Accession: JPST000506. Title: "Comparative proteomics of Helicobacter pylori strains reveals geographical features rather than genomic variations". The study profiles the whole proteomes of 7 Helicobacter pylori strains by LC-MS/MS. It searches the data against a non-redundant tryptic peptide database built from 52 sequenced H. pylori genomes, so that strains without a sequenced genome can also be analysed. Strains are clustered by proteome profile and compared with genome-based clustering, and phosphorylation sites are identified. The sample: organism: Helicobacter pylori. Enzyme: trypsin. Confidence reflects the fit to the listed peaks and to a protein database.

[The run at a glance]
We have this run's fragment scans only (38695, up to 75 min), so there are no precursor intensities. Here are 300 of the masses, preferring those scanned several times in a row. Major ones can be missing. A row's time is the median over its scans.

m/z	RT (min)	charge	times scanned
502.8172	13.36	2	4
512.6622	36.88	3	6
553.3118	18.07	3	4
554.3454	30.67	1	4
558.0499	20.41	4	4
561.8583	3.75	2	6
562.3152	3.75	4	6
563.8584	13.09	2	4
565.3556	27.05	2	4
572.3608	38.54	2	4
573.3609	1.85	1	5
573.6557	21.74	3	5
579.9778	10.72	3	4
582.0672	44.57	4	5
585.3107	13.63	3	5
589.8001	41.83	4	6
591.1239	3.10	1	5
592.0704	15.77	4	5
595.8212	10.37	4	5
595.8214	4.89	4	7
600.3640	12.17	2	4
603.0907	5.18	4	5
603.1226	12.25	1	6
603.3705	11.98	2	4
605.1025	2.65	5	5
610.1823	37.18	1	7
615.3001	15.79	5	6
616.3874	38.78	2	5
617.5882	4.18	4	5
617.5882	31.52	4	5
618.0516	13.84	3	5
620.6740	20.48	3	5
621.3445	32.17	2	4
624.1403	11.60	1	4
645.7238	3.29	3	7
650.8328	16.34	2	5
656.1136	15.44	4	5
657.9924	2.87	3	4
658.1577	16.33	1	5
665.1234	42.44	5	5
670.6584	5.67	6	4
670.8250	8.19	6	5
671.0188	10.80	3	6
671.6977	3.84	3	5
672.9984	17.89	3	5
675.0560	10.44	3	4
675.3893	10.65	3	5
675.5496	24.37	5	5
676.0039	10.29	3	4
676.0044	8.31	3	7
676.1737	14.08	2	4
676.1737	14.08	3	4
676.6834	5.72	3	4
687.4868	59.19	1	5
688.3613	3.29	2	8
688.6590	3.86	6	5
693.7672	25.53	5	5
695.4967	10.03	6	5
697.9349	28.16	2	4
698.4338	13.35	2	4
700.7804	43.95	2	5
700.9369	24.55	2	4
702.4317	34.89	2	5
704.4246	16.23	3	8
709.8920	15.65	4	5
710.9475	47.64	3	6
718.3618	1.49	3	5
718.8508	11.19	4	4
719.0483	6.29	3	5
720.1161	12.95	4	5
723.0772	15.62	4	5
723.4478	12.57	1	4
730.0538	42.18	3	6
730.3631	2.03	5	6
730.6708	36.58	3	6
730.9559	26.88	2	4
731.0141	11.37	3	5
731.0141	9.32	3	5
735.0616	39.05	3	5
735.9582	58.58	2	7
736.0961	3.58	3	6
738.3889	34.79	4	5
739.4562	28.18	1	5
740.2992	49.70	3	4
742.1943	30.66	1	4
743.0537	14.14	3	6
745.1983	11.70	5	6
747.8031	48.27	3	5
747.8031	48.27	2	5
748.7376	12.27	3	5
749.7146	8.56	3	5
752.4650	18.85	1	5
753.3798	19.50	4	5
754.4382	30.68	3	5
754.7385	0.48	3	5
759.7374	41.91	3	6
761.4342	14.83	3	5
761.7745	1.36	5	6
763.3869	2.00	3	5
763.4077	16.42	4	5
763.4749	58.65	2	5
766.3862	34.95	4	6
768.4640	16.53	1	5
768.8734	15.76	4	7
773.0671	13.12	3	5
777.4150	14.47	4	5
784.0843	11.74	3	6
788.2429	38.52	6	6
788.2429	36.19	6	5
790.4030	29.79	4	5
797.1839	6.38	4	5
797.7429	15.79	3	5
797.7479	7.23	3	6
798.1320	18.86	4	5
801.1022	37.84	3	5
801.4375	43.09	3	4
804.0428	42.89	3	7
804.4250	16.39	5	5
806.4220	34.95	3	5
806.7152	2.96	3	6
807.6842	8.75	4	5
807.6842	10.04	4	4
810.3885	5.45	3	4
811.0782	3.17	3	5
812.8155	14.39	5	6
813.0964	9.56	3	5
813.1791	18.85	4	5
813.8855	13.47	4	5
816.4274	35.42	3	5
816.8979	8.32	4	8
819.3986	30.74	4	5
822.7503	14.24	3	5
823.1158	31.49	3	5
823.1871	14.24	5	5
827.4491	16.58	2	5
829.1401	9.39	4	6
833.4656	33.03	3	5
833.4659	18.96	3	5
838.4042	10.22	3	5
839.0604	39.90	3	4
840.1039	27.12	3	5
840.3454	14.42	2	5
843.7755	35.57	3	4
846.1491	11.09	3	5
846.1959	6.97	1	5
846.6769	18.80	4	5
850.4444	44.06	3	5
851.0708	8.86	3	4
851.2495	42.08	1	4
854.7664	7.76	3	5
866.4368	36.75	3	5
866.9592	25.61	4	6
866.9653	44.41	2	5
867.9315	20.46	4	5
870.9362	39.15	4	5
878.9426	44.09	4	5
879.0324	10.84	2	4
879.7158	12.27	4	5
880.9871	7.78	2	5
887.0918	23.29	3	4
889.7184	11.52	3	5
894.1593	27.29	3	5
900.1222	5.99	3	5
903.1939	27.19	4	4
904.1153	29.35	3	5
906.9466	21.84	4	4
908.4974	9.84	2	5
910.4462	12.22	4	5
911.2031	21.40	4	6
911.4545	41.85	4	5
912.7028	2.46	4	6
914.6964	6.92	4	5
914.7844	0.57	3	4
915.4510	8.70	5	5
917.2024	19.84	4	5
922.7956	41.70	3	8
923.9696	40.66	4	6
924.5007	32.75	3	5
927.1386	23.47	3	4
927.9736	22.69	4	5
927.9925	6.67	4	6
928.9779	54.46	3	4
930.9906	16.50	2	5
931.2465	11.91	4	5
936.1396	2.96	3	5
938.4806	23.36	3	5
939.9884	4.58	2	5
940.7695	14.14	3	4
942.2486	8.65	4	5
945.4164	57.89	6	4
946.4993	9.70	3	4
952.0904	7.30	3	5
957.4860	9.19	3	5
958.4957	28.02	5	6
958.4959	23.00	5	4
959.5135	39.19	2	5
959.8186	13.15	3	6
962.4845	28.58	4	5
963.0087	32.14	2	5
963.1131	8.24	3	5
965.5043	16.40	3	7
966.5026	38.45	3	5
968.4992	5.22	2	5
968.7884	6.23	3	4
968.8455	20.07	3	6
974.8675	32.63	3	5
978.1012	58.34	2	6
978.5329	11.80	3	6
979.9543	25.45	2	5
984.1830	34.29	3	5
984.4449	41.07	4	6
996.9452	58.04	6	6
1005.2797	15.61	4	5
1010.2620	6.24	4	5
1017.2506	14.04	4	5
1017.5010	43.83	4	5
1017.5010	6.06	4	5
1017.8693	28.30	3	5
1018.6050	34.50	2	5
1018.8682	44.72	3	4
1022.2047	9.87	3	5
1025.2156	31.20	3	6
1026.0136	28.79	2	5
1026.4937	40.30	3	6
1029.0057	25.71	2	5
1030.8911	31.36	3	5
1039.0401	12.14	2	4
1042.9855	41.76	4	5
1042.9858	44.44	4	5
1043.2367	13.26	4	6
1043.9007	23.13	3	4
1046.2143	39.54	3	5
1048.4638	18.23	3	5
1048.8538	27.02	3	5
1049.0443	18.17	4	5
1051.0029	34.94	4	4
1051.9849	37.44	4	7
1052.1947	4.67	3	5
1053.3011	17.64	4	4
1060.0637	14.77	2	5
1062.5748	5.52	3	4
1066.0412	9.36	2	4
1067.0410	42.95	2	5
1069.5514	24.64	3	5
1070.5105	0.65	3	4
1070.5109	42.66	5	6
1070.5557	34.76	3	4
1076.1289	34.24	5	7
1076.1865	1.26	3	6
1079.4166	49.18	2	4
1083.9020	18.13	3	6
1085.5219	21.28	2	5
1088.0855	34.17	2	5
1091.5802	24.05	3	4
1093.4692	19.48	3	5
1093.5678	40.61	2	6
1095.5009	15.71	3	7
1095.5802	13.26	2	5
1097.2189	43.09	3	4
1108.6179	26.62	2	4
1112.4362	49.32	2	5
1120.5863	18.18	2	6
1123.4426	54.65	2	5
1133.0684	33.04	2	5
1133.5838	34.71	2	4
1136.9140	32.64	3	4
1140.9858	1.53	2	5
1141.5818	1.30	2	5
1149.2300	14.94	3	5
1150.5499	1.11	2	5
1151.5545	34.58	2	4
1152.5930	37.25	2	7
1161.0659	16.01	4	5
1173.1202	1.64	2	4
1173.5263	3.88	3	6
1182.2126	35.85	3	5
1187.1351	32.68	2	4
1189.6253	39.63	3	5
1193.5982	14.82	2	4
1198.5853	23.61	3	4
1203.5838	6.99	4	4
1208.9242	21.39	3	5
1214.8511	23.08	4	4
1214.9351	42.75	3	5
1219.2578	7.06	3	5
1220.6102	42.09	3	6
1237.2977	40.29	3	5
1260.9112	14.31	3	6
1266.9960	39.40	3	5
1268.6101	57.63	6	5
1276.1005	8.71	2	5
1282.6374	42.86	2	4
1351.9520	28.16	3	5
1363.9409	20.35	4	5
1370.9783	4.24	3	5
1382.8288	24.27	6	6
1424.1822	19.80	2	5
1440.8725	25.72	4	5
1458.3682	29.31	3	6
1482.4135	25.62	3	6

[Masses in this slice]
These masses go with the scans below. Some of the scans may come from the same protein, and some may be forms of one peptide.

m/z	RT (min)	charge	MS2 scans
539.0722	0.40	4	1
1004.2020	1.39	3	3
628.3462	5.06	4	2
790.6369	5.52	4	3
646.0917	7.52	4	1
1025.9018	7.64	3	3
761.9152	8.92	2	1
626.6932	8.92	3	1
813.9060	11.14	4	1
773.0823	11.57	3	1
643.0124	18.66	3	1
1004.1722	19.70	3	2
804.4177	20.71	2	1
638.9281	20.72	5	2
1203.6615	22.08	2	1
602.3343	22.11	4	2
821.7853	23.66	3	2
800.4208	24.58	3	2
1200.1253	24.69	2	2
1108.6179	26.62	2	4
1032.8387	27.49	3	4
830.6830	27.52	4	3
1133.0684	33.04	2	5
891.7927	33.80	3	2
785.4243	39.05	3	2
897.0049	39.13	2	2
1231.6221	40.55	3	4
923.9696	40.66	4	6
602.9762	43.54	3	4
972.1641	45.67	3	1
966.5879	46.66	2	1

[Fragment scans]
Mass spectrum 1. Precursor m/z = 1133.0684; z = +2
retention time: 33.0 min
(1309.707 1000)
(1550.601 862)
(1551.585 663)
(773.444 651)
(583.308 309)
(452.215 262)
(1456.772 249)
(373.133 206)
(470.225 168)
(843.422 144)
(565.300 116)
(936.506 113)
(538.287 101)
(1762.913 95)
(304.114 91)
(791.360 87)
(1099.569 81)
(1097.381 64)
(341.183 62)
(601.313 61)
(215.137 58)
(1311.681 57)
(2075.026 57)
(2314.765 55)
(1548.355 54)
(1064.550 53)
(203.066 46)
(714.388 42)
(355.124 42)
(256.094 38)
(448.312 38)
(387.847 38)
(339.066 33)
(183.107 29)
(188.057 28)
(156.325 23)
Proposed peptides: {"SDTSITGFFPIYYPWMIVK": 0.90}
Assignments:
773.444: y6
936.506: y7
1099.569: y8
1309.707: y10
1456.772: y11
203.066: b2
304.114: b3
373.133: b4-H2O
791.360: b8-H2O

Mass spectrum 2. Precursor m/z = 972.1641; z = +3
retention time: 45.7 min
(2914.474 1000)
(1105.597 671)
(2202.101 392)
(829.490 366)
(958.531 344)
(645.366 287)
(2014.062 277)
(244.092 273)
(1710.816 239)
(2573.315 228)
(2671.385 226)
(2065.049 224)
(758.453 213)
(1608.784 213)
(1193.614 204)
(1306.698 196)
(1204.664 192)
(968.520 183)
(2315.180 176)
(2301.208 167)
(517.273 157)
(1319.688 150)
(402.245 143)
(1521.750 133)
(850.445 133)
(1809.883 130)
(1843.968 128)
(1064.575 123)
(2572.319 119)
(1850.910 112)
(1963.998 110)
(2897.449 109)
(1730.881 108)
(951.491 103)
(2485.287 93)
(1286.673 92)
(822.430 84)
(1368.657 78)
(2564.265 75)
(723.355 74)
Proposed peptides: {"DQVSGLLHTIELSSDDVFEAIKDQVR": 0.99}
Assignments:
402.245: y3
517.273: y4
645.366: y5
758.453: y6
829.490: y7
958.531: y8
1105.597: y9
1204.664: y10
1319.688: y11
1521.750: y13
1608.784: y14
1850.910: y16
1963.998: y17
2065.049: y18
2202.101: y19
2315.180: y20
2485.287: y22
2572.319: y23
1286.673: y23++
2671.385: y24
244.092: b2
850.445: b8
951.491: b9
1064.575: b10
1193.614: b11
1306.698: b12
1710.816: b16
1809.883: b17
2914.474: precursor
2573.315: y23 isotope

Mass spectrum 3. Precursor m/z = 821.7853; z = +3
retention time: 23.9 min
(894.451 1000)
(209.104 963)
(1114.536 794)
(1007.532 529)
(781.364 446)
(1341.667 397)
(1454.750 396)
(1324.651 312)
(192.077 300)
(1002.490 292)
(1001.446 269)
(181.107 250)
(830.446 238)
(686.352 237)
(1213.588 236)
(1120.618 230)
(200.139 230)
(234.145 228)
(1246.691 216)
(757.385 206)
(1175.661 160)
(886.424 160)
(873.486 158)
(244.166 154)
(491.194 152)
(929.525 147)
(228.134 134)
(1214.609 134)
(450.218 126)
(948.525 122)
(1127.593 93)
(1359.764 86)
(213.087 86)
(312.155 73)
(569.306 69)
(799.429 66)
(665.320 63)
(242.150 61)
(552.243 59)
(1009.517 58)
Proposed peptides: {"[Carbamidomethyl]-GLNNIYTATVLAFVVGAQEAAKR": 0.35, "none of these": 0.65}
Assignments:
830.446: y8
929.525: y9
1175.661: y11
1246.691: y12
1359.764: y13
228.134: b2
569.306: b5
200.139: a2

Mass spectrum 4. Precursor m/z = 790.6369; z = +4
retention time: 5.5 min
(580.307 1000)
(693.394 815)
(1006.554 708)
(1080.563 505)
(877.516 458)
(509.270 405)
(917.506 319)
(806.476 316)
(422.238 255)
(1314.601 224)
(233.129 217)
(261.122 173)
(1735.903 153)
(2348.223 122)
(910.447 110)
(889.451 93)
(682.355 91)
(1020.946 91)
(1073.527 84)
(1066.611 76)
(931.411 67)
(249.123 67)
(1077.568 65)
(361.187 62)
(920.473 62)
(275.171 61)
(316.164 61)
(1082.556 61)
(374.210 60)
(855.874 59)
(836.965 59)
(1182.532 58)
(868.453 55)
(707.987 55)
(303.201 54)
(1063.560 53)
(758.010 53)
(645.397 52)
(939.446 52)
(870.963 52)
Proposed peptides: {"VSSATYITGDDDKDLASADDIEALIASFGAK": 0.90}
Assignments:
275.171: y3
422.238: y4
509.270: y5
580.307: y6
693.394: y7
806.476: y8
877.516: y9
1006.554: y10
1020.946: b20++

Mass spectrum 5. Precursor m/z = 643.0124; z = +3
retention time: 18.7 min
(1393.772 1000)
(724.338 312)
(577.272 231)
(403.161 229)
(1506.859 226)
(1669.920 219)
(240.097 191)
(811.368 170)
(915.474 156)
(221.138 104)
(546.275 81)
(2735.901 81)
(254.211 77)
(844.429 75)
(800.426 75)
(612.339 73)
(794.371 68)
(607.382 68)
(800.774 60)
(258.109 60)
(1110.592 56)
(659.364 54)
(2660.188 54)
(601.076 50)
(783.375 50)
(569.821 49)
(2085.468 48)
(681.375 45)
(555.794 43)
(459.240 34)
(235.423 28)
Proposed peptides: {"EQYLGLLSDFLEKFPK": 0.90}
Assignments:
1110.592: y9
555.794: y9++
612.339: y10++
1393.772: y12
1506.859: y13
1669.920: y14
258.109: b2
240.097: b2-H2O
403.161: b3-H2O
800.426: b7-NH3

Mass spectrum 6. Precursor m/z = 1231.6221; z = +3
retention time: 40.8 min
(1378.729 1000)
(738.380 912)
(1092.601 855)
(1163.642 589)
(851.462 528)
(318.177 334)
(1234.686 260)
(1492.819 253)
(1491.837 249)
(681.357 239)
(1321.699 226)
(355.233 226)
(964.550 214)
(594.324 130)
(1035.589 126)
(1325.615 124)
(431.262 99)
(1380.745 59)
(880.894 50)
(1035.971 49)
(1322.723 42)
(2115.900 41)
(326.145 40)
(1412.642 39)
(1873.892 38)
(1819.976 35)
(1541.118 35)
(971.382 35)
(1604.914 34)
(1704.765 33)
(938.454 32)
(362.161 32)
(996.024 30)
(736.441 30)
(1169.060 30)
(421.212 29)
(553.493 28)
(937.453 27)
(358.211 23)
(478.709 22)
Proposed peptides: {"LIQPNNGGSGGSNESSGFGLGSAILGSAAGAILGSYIGNK": 0.99}
Assignments:
318.177: y3
431.262: y4
594.324: y5
681.357: y6
738.380: y7
851.462: y8
964.550: y9
1035.589: y10
1092.601: y11
1163.642: y12
1234.686: y13
1321.699: y14
1378.729: y15
1491.837: y16
1604.914: y17
1819.976: y20
355.233: b3
938.454: b10
1325.615: b14
1412.642: b15
1873.892: b20
326.145: internal PNN

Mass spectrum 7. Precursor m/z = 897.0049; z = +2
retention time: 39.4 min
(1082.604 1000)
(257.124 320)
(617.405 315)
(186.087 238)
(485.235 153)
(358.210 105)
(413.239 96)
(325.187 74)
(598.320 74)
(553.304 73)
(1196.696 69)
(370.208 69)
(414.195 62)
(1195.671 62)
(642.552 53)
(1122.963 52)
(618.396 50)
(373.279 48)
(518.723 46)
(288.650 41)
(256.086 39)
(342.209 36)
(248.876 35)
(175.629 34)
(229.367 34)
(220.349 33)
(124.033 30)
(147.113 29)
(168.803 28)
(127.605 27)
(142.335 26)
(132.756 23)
Proposed peptides: {"ANALDLIGFNFPFIIK": 0.99}
Assignments:
147.113: y1
373.279: y3
617.405: y5
1082.604: y9
186.087: b2
257.124: b3
370.208: b4
485.235: b5
598.320: b6
358.210: internal PFI
413.239: internal ALDL
414.195: internal NALD

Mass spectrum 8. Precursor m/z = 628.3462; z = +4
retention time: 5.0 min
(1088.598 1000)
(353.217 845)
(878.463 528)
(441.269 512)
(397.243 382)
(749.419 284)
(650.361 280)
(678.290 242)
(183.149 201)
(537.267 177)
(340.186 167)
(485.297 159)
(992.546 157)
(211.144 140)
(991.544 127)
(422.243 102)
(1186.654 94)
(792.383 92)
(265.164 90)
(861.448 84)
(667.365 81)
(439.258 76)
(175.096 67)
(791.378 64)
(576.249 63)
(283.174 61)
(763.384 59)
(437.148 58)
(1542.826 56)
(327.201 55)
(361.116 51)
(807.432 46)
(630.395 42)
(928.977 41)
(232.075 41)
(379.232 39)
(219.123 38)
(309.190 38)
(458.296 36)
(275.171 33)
Proposed peptides: {"LGSAILVNEANELVGILSDGDVRR": 0.60, "none of these": 0.40}
Assignments:
1186.654: y11
1542.826: y14
807.432: y15++
928.977: y17++
Likely also present: AC[Carbamidomethyl]EFLGIPLEVLDFQK, charge 3, m/z 626.99; its peaks: b2 232.075, y2 275.171, b3 361.116, y3 422.243, y4 537.267, b6 678.290, y6 749.419, b7 791.378, y7 878.463, y8 991.544, y9 1088.598

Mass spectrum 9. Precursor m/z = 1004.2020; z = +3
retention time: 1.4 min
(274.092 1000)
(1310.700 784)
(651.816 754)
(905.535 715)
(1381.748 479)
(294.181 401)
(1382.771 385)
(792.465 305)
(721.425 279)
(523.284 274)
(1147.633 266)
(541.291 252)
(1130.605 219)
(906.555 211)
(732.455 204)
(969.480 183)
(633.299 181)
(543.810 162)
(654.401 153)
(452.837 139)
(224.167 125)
Proposed peptides: {"TLPSVTGVLNQYNEIAYNQLATNIVFK": 0.90}
Assignments:
294.181: y2
721.425: y6
792.465: y7
905.535: y8
1147.633: y10
1310.700: y11
1381.748: y12
1130.605: y10-NH3

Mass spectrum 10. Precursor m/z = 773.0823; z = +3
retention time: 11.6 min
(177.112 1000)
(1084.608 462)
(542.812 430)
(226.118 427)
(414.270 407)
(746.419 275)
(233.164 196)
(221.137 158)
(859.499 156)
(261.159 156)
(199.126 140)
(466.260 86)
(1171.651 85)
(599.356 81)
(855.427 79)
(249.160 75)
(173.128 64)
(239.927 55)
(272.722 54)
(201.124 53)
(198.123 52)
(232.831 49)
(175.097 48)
Proposed peptides: {"FLIEGFYYLSPQIFNAPGIK": 0.85, "none of these": 0.15}
Assignments:
414.270: y4
599.356: y6
746.419: y7
859.499: y8
1084.608: y10
542.812: y10++
1171.651: y11
261.159: b2
199.126: y4-NH3++
233.164: a2
173.128: internal LS-CO
198.123: internal PQ-CO
201.124: internal LS
226.118: internal PQ

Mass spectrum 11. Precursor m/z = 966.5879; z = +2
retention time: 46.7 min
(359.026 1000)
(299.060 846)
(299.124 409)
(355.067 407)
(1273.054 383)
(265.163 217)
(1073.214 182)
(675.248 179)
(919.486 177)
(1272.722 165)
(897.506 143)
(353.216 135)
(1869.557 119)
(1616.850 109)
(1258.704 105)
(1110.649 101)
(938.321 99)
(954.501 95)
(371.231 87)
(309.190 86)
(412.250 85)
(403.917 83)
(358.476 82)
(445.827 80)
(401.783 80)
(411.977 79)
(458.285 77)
Proposed peptides: no confident match

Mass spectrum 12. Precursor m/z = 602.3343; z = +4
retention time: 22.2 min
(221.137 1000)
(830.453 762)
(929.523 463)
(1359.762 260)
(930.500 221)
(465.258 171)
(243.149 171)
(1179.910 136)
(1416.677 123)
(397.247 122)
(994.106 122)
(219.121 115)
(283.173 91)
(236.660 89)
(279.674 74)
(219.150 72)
Proposed peptides: {"GLNNIYTATVLAFVVGAQEAAKR": 0.60, "none of these": 0.40}
Assignments:
830.453: y8
929.523: y9
465.258: y9++
1359.762: y13

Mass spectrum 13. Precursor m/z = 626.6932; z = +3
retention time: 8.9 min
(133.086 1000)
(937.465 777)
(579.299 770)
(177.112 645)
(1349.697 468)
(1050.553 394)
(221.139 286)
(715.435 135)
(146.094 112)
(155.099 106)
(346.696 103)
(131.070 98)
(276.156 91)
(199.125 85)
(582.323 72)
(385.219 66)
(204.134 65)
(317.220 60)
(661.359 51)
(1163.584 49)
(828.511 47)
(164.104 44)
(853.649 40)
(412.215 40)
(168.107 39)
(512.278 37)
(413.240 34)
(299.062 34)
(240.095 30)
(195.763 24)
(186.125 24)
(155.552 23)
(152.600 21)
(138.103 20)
Proposed peptides: {"RLDH[Carbamidomethyl]LMNLIGELVLGK": 0.60, "[Carbamidomethyl]-RLDHLMNLIGELVLGK": 0.15, "none of these": 0.25}
Same sequence; the site is what is uncertain.
Assignments, taking the likeliest candidate:
204.134: y2
317.220: y3
715.435: y7
828.511: y8
385.219: b3
579.299: b4
346.696: b5++
412.215: b6++
937.465: b7
1050.553: b8
582.323: b9++
1349.697: b11
186.125: y2-H2O
413.240: internal LIGE

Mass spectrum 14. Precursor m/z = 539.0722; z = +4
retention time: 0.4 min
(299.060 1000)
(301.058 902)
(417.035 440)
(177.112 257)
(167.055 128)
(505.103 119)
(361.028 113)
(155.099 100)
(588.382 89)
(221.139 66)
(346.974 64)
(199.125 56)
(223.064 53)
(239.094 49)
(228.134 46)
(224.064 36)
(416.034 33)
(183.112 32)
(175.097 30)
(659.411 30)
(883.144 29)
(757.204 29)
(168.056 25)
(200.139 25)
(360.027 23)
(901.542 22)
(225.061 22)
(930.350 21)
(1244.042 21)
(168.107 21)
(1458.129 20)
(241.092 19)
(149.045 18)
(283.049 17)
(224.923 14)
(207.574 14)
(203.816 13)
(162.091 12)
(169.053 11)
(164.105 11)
Proposed peptides: {"INLNETIKNLVELATLARK": 0.60, "none of these": 0.40}
Assignments:
588.382: y5
659.411: y6
901.542: y8
228.134: b2
200.139: a2

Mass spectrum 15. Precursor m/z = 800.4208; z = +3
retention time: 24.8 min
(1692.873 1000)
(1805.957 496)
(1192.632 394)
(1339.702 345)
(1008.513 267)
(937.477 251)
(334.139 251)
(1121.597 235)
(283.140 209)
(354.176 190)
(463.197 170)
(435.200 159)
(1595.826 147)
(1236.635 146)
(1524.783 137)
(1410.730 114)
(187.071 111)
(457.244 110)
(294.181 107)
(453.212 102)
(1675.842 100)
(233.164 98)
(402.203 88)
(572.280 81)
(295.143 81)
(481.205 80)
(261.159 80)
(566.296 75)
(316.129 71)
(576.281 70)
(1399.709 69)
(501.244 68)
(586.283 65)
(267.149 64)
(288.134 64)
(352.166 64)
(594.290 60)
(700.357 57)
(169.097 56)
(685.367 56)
Proposed peptides: {"EGFFILPANAFALAHTIEYFK": 0.99}
Assignments:
294.181: y2
457.244: y3
586.283: y4
937.477: y7
1008.513: y8
1121.597: y9
1192.632: y10
1339.702: y11
1410.730: y12
1524.783: y13
1595.826: y14
1692.873: y15
1805.957: y16
187.071: b2
334.139: b3
481.205: b4
594.290: b5
1675.842: y15-NH3
316.129: b3-H2O
463.197: b4-H2O
576.281: b5-H2O
453.212: a4
566.296: a5
169.097: internal PA
233.164: internal FI-CO
261.159: internal FI
267.149: internal FF-CO
283.140: internal PAN
295.143: internal FF
352.166: internal GFF
354.176: internal PANA
501.244: internal PANAF
572.280: internal PANAFA

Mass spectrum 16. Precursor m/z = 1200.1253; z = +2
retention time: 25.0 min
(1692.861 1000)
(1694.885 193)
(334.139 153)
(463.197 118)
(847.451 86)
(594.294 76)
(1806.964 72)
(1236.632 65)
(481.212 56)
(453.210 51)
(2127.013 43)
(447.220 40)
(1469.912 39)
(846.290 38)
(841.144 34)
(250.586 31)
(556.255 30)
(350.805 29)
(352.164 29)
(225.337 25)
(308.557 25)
Same neutral mass as scan 15, at another charge and at about the same time. The peaks in common include that scan's b3, b4, b5 and y15.
Proposed peptides: {"EGFFILPANAFALAHTIEYFK": 0.60, "none of these": 0.40}
Assignments:
1692.861: y15
334.139: b3
481.212: b4
594.294: b5
463.197: b4-H2O
453.210: a4
352.164: internal GFF

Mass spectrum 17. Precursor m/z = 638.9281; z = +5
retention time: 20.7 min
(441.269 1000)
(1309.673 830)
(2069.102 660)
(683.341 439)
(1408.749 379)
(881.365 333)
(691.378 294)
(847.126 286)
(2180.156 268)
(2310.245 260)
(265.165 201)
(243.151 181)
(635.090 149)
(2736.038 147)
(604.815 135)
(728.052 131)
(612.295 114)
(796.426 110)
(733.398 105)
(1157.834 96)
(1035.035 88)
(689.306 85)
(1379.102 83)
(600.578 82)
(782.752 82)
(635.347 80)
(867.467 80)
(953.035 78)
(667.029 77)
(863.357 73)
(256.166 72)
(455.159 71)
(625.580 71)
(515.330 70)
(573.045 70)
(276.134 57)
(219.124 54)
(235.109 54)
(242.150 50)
Proposed peptides: {"FGSEFSPELQASFQKVVTGVANALAHRYH": 0.90}
Assignments:
612.295: y4
683.341: y5
796.426: y6
867.467: y7
604.815: y11++
1309.673: y12
1408.749: y13
2069.102: y19
1035.035: y19++
2310.245: y21
881.365: b8
2180.156: y20-NH3
863.357: b8-H2O
235.109: internal FS
242.150: internal LQ
256.166: internal ALA
276.134: internal FQ

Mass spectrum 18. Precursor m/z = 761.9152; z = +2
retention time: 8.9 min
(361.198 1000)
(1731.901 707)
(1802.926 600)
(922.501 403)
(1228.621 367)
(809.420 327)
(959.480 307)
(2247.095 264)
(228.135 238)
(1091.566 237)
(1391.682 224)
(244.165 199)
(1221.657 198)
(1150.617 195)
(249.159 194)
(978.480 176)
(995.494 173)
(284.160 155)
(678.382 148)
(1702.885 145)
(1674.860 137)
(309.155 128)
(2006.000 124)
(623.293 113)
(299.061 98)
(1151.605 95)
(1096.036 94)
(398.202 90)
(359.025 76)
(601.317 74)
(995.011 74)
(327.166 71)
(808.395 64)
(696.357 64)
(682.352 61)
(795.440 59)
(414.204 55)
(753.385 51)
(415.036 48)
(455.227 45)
Proposed peptides: {"STLADIIMGLTYPK": 0.90}
Assignments:
244.165: y2
678.382: y6
809.420: y7
922.501: y8
1150.617: y10
1221.657: y11
601.317: b6
284.160: b3-H2O
Likely also present: NIPTQAGLGGGSADAGGLLYHLNQIFDWR, charge 4, m/z 761.14; its peaks: b2 228.135, y2 361.198, y4 623.293, b7 682.352, b8 795.440, y7 978.480, y8 1091.566, y9 1228.621, y10 1391.682, y14 1731.901, y15 1802.926, y21 2247.095

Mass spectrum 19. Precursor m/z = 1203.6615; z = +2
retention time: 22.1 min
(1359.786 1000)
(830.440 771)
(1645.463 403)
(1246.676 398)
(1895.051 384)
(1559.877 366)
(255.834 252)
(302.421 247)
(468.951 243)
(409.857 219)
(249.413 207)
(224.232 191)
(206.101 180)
Proposed peptides: {"GLNNIYTATVLAFVVGAQEAAKR": 0.60, "none of these": 0.40}
Assignments:
830.440: y8
1246.676: y12
1359.786: y13
1559.877: y15
1895.051: y18

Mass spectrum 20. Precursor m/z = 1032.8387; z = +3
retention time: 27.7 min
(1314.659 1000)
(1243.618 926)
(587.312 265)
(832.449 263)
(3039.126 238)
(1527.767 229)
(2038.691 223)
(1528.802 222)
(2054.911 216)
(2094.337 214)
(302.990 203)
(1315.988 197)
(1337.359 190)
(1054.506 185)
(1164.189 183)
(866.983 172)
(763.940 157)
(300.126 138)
Proposed peptides: {"SIAYGIAQSC[Carbamidomethyl]FNQGATLAFTYLNESLEK": 0.60, "none of these": 0.40}
Assignments:
832.449: y7
1243.618: y10
1314.659: y11
1528.802: y13
587.312: b6-H2O

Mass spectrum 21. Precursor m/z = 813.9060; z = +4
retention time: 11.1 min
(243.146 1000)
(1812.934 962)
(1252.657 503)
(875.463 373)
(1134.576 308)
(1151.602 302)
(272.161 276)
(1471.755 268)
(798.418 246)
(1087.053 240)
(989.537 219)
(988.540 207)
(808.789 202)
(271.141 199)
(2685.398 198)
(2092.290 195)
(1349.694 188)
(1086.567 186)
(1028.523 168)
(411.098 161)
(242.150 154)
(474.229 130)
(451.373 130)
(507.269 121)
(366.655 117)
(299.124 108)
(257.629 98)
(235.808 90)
Proposed peptides: {"SIAYGIAQSC[Carbamidomethyl]FNQGATLAFTYLNESLEKR": 0.60, "none of these": 0.40}
Assignments:
875.463: y7
988.540: y8
1151.602: y9
1252.657: y10
1812.934: y16
272.161: b3
1134.576: y9-NH3
474.229: b5-H2O
242.150: internal GIA
989.537: y8 isotope

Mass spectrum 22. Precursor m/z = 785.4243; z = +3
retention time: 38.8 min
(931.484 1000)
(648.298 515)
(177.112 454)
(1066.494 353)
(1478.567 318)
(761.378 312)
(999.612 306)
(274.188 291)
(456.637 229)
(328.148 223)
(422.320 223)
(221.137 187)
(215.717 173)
Proposed peptides: {"LGSAILVNEANELVGILSDGDVR": 0.60, "none of these": 0.40}
Assignments:
274.188: y2
648.298: y6
761.378: y7
931.484: y9

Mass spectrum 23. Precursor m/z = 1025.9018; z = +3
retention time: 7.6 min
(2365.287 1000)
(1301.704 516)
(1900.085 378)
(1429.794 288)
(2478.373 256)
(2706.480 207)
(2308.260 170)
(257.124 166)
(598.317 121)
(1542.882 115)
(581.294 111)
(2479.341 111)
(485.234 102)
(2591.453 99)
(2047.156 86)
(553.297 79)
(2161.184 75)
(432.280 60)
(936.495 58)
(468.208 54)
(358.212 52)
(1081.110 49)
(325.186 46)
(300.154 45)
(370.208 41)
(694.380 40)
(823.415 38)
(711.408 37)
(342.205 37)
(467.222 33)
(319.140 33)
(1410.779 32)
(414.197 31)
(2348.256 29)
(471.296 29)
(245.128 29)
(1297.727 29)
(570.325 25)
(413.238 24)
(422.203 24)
Against scan 7, the neutral mass is about 1282.69 Da heavier. The peaks in common include that scan's b3, b4, b5 and b6. Moved by the same mass: that scan's y1 to 1429.794 (y15 here), y5 to 1900.085 (y19 here), y9 to 2365.287 (y23 here).
Proposed peptides: {"ANALDLIGFNFPFIIKPNSAGSSLGVSVVK": 0.90}
Assignments:
432.280: y4
1301.704: y14
1429.794: y15
1542.882: y16
1900.085: y19
2047.156: y20
2161.184: y21
1081.110: y21++
2308.260: y22
2365.287: y23
2478.373: y24
2591.453: y25
2706.480: y26
257.124: b3
370.208: b4
485.234: b5
598.317: b6
711.408: b7
2348.256: y23-NH3
467.222: b5-H2O
468.208: b5-NH3
581.294: b6-NH3
694.380: b7-NH3
570.325: a6
245.128: internal FP
300.154: internal ALD
319.140: internal GFN
358.212: internal PFI
413.238: internal ALDL
414.197: internal NALD
471.296: internal PFII

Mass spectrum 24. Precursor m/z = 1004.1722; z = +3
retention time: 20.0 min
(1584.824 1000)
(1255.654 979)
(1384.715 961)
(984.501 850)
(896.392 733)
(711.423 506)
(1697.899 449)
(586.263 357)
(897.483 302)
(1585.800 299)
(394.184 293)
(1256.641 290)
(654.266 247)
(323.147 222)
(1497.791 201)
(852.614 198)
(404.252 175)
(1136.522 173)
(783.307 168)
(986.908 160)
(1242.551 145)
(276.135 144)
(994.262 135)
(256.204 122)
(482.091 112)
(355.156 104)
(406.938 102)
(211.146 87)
Proposed peptides: {"GHQAMEEIFQAAISLEGTLSGEHGIGLSK": 0.99}
Assignments:
404.252: y4
711.423: y7
897.483: y9
984.501: y10
1255.654: y13
1384.715: y14
1497.791: y15
1584.824: y16
1697.899: y17
323.147: b3
394.184: b4
654.266: b6
783.307: b7
896.392: b8
586.263: b10++
1242.551: b11
276.135: internal FQ

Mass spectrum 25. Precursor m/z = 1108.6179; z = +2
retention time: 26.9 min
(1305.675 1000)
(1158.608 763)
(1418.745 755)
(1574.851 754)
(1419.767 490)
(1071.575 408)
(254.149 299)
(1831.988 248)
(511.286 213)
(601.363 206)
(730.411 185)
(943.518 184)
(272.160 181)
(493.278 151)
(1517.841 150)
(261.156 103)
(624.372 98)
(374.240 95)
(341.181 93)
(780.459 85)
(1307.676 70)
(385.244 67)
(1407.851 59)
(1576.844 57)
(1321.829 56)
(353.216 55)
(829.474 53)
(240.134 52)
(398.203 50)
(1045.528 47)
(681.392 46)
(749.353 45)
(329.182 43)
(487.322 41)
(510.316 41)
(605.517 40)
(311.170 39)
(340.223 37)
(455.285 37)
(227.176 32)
Proposed peptides: {"ASLIGSIGVIFSGANVENLLNK": 0.99}
Assignments:
261.156: y2
374.240: y3
487.322: y4
601.363: y5
730.411: y6
829.474: y7
943.518: y8
1071.575: y10
1158.608: y11
1305.675: y12
1517.841: y14
1574.851: y15
1831.988: y18
272.160: b3
385.244: b4
254.149: b3-H2O
511.286: b6-H2O
624.372: b7-H2O
681.392: b8-H2O
780.459: b9-H2O
227.176: internal LI

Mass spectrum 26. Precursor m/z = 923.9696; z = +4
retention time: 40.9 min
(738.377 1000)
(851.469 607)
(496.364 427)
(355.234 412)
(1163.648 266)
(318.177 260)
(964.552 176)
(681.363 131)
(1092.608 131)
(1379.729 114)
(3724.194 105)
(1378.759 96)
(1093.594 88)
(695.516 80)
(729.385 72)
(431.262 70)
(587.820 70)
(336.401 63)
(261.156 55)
Same neutral mass as scan 6, in a different charge state and at about the same time. The peaks in common include that scan's y4, y6, y7, y8, y9, y11, y12 and y15.
Proposed peptides: {"LIQPNNGGSGGSNESSGFGLGSAILGSAAGAILGSYIGNK": 0.90}
Assignments:
261.156: y2
318.177: y3
431.262: y4
681.363: y6
738.377: y7
851.469: y8
964.552: y9
1092.608: y11
1163.648: y12
1378.759: y15
355.234: b3

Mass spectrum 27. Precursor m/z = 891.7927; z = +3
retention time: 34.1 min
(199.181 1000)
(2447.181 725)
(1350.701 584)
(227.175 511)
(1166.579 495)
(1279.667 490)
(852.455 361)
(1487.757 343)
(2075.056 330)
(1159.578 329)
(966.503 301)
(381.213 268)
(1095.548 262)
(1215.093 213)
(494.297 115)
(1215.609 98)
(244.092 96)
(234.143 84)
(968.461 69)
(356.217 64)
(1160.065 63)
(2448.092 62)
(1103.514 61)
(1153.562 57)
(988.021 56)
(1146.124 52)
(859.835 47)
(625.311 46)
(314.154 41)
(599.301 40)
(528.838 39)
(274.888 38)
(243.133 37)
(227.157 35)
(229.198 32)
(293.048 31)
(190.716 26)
Proposed peptides: {"LLENETMELLHAIAENPNFLFSK": 0.99}
Assignments:
234.143: y2
381.213: y3
494.297: y4
852.455: y7
966.503: y8
1095.548: y9
1166.579: y10
1279.667: y11
1350.701: y12
1487.757: y13
2075.056: y18
1159.578: y20++
2447.181: y21
227.175: b2
356.217: b3
599.301: b5
1215.093: y21-H2O++
199.181: a2
243.133: internal LE
244.092: internal EN

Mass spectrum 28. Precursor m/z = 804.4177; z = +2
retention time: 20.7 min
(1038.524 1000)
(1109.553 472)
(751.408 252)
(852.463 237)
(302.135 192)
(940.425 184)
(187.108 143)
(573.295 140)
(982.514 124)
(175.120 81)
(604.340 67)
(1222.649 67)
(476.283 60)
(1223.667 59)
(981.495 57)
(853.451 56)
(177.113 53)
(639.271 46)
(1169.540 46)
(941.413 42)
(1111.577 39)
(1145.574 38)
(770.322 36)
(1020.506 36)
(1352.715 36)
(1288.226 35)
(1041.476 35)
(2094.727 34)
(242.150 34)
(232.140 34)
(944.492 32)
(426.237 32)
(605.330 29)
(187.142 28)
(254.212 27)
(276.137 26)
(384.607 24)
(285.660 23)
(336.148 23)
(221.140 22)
Proposed peptides: {"SGIQLAGETFQSTLR": 0.90}
Assignments:
175.120: y1
476.283: y4
604.340: y5
751.408: y6
852.463: y7
981.495: y8
1038.524: y9
1109.553: y10
1222.649: y11
1020.506: y9-H2O
242.150: internal IQ
276.137: internal FQ

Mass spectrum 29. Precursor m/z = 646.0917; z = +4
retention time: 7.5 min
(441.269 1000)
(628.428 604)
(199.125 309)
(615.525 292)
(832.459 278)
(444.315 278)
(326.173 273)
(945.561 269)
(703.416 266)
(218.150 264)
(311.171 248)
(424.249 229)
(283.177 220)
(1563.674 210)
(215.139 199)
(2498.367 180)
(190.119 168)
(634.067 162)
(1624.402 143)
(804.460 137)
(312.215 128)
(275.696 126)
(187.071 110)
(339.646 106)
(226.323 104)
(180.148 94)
Proposed peptides: {"NPVLPIDAETLSADEALEC[Carbamidomethyl]VLLAK": 0.90}
Assignments:
218.150: y2
444.315: y4
703.416: y6
832.459: y7
311.171: b3
283.177: a3
326.173: internal PID

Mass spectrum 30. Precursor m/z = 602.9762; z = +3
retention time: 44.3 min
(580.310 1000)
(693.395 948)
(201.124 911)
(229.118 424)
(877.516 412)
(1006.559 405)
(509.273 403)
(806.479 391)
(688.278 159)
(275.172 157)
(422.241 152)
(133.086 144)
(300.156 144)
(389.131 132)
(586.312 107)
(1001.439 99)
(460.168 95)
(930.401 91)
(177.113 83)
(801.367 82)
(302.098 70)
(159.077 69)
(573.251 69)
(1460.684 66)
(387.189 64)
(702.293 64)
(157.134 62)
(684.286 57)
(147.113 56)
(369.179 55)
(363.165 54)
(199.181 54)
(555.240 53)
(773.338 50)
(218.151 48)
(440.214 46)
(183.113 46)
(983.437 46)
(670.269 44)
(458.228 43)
Against scan 4, the neutral mass is about 1352.61 Da lighter. Recurring here: scan 4's y3, y4, y5, y6, y7, y8, y9 and y10.
Proposed peptides: {"DLASADDIEALIASFGAK": 0.99}
Assignments:
147.113: y1
218.151: y2
275.172: y3
422.241: y4
509.273: y5
580.310: y6
693.395: y7
806.479: y8
877.516: y9
1006.559: y10
229.118: b2
300.156: b3
387.189: b4
458.228: b5
573.251: b6
688.278: b7
801.367: b8
930.401: b9
1001.439: b10
369.179: b4-H2O
440.214: b5-H2O
555.240: b6-H2O
670.269: b7-H2O
983.437: b10-H2O
201.124: a2
159.077: internal AS
302.098: internal ADD
363.165: internal ASFG
389.131: internal SADD

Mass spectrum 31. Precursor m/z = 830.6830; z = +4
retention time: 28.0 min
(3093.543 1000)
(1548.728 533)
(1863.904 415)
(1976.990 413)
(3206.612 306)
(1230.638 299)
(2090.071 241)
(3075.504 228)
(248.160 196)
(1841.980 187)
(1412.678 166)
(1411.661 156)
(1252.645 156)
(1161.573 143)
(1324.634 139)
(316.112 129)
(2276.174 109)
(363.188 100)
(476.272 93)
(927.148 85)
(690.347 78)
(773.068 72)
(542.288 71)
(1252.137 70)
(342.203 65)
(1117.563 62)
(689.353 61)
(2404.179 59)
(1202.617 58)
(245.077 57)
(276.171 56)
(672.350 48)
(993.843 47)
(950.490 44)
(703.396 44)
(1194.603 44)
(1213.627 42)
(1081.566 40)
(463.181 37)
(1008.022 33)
Proposed peptides: {"ILDEAFKVENALLTTIHSYTNDQNLLDTK": 0.99}
Assignments:
248.160: y2
363.188: y3
476.272: y4
703.396: y6
1161.573: y10
1324.634: y11
1411.661: y12
1548.728: y13
1863.904: y16
1976.990: y17
2090.071: y18
2404.179: y21
1202.617: y21++
1252.137: y22++
950.490: y25+++
3093.543: y27
3206.612: y28
342.203: b3
542.288: b5
689.353: b6
1230.638: b11
3075.504: y27-H2O
1213.627: b11-NH3
245.077: internal DE
276.171: internal FK
316.112: internal DEA
463.181: internal DEAF
1252.645: y22++ isotope

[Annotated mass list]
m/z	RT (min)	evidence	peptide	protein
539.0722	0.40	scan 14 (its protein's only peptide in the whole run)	INLNETIKNLVELATLARK (uncertain)	motA, if the peptide is right (rests on one peptide)
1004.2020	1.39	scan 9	TLPSVTGVLNQYNEIAYNQLATNIVFK	Multidrug transporter (A0A083YGM0)
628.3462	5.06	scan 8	LGSAILVNEANELVGILSDGDVRR (uncertain)	KpsF/GutQ family sugar-phosphate isomerase (A0AAE7PK64), if the peptide is right
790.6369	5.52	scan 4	VSSATYITGDDDKDLASADDIEALIASFGAK	Chemotaxis protein (A0AAE7PHN8)
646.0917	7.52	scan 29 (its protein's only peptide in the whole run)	NPVLPIDAETLSADEALEC[Carbamidomethyl]VLLAK	bioB (rests on one peptide)
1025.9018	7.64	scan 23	ANALDLIGFNFPFIIKPNSAGSSLGVSVVK	ddl
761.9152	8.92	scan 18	STLADIIMGLTYPK	Multidrug transporter (A0A083YGM0)
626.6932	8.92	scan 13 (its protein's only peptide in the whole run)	RLDH[Carbamidomethyl]LMNLIGELVLGK (uncertain)	cheAY, if the peptide is right (rests on one peptide)
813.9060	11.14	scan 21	SIAYGIAQSC[Carbamidomethyl]FNQGATLAFTYLNESLEKR (uncertain)	fabI, if the peptide is right
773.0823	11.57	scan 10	FLIEGFYYLSPQIFNAPGIK	-
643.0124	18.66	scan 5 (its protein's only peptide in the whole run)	EQYLGLLSDFLEKFPK	3'-5' exonuclease (A0ABD7CCB3) (rests on one peptide)
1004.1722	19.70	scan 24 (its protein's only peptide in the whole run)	GHQAMEEIFQAAISLEGTLSGEHGIGLSK	glcD (rests on one peptide)
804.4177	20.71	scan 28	SGIQLAGETFQSTLR	alpA
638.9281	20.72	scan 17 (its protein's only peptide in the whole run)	FGSEFSPELQASFQKVVTGVANALAHRYH	Hemoglobin fetal subunit beta (P02081) of Bos taurus (or a close relative), a contaminant (rests on one peptide)
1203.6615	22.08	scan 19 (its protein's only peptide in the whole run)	GLNNIYTATVLAFVVGAQEAAKR (uncertain)	Enoyl-ACP reductase (A0A2A6VZN0), if the peptide is right (rests on one peptide)
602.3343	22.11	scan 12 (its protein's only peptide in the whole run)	GLNNIYTATVLAFVVGAQEAAKR (uncertain)	Enoyl-ACP reductase (A0A2A6VZN0), if the peptide is right (rests on one peptide)
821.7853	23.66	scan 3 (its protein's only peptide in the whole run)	[Carbamidomethyl]-GLNNIYTATVLAFVVGAQEAAKR (only a guess)	Enoyl-ACP reductase (A0A2A6VZN0), if the peptide is right (rests on one peptide)
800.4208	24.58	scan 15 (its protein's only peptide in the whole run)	EGFFILPANAFALAHTIEYFK	dcd (rests on one peptide)
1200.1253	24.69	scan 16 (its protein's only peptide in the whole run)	EGFFILPANAFALAHTIEYFK (uncertain)	dcd, if the peptide is right (rests on one peptide)
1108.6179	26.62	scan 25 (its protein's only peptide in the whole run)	ASLIGSIGVIFSGANVENLLNK	Endopeptidase IV (A0AAE5U800) (rests on one peptide)
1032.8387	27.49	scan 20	SIAYGIAQSC[Carbamidomethyl]FNQGATLAFTYLNESLEK (uncertain)	fabI, if the peptide is right
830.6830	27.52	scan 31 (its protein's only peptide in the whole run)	ILDEAFKVENALLTTIHSYTNDQNLLDTK	Glyceraldehyde-3-phosphate dehydrogenase (A0ABD4B6X4) (rests on one peptide)
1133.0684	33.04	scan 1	SDTSITGFFPIYYPWMIVK	Outer membrane family protein (A0ABD7CDN1)
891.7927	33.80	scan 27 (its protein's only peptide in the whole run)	LLENETMELLHAIAENPNFLFSK	Cag pathogenicity island protein (A0A1Q9J8T2) (rests on one peptide)
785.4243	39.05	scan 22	LGSAILVNEANELVGILSDGDVR (uncertain)	KpsF/GutQ family sugar-phosphate isomerase (A0AAE7PK64), if the peptide is right
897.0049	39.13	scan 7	ANALDLIGFNFPFIIK	ddl
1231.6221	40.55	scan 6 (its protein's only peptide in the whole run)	LIQPNNGGSGGSNESSGFGLGSAILGSAAGAILGSYIGNK	a variant or close relative of HP_0232 (rests on one peptide)
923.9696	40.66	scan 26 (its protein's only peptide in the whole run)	LIQPNNGGSGGSNESSGFGLGSAILGSAAGAILGSYIGNK	a variant or close relative of HP_0232 (rests on one peptide)
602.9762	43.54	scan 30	DLASADDIEALIASFGAK	Chemotaxis protein (A0AAE7PHN8)
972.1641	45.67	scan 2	DQVSGLLHTIELSSDDVFEAIKDQVR	mreB
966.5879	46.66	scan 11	unknown	-

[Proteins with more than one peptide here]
- Scans 4 and 30: 2 peptides of Chemotaxis protein (HG562_00790, A0AAE7PHN8). These scans cover residues 209-239 of its 239 residues.
- Scans 7 and 23: 2 peptides of D-alanine--D-alanine ligase (ddl, A0AB37V203). These scans cover residues 156-185 of its 347 residues.
- Scans 9 and 18: 2 peptides of Multidrug transporter (BB406_02695, A0A083YGM0). These scans cover residues 319-345 and 405-418 of its 578 residues.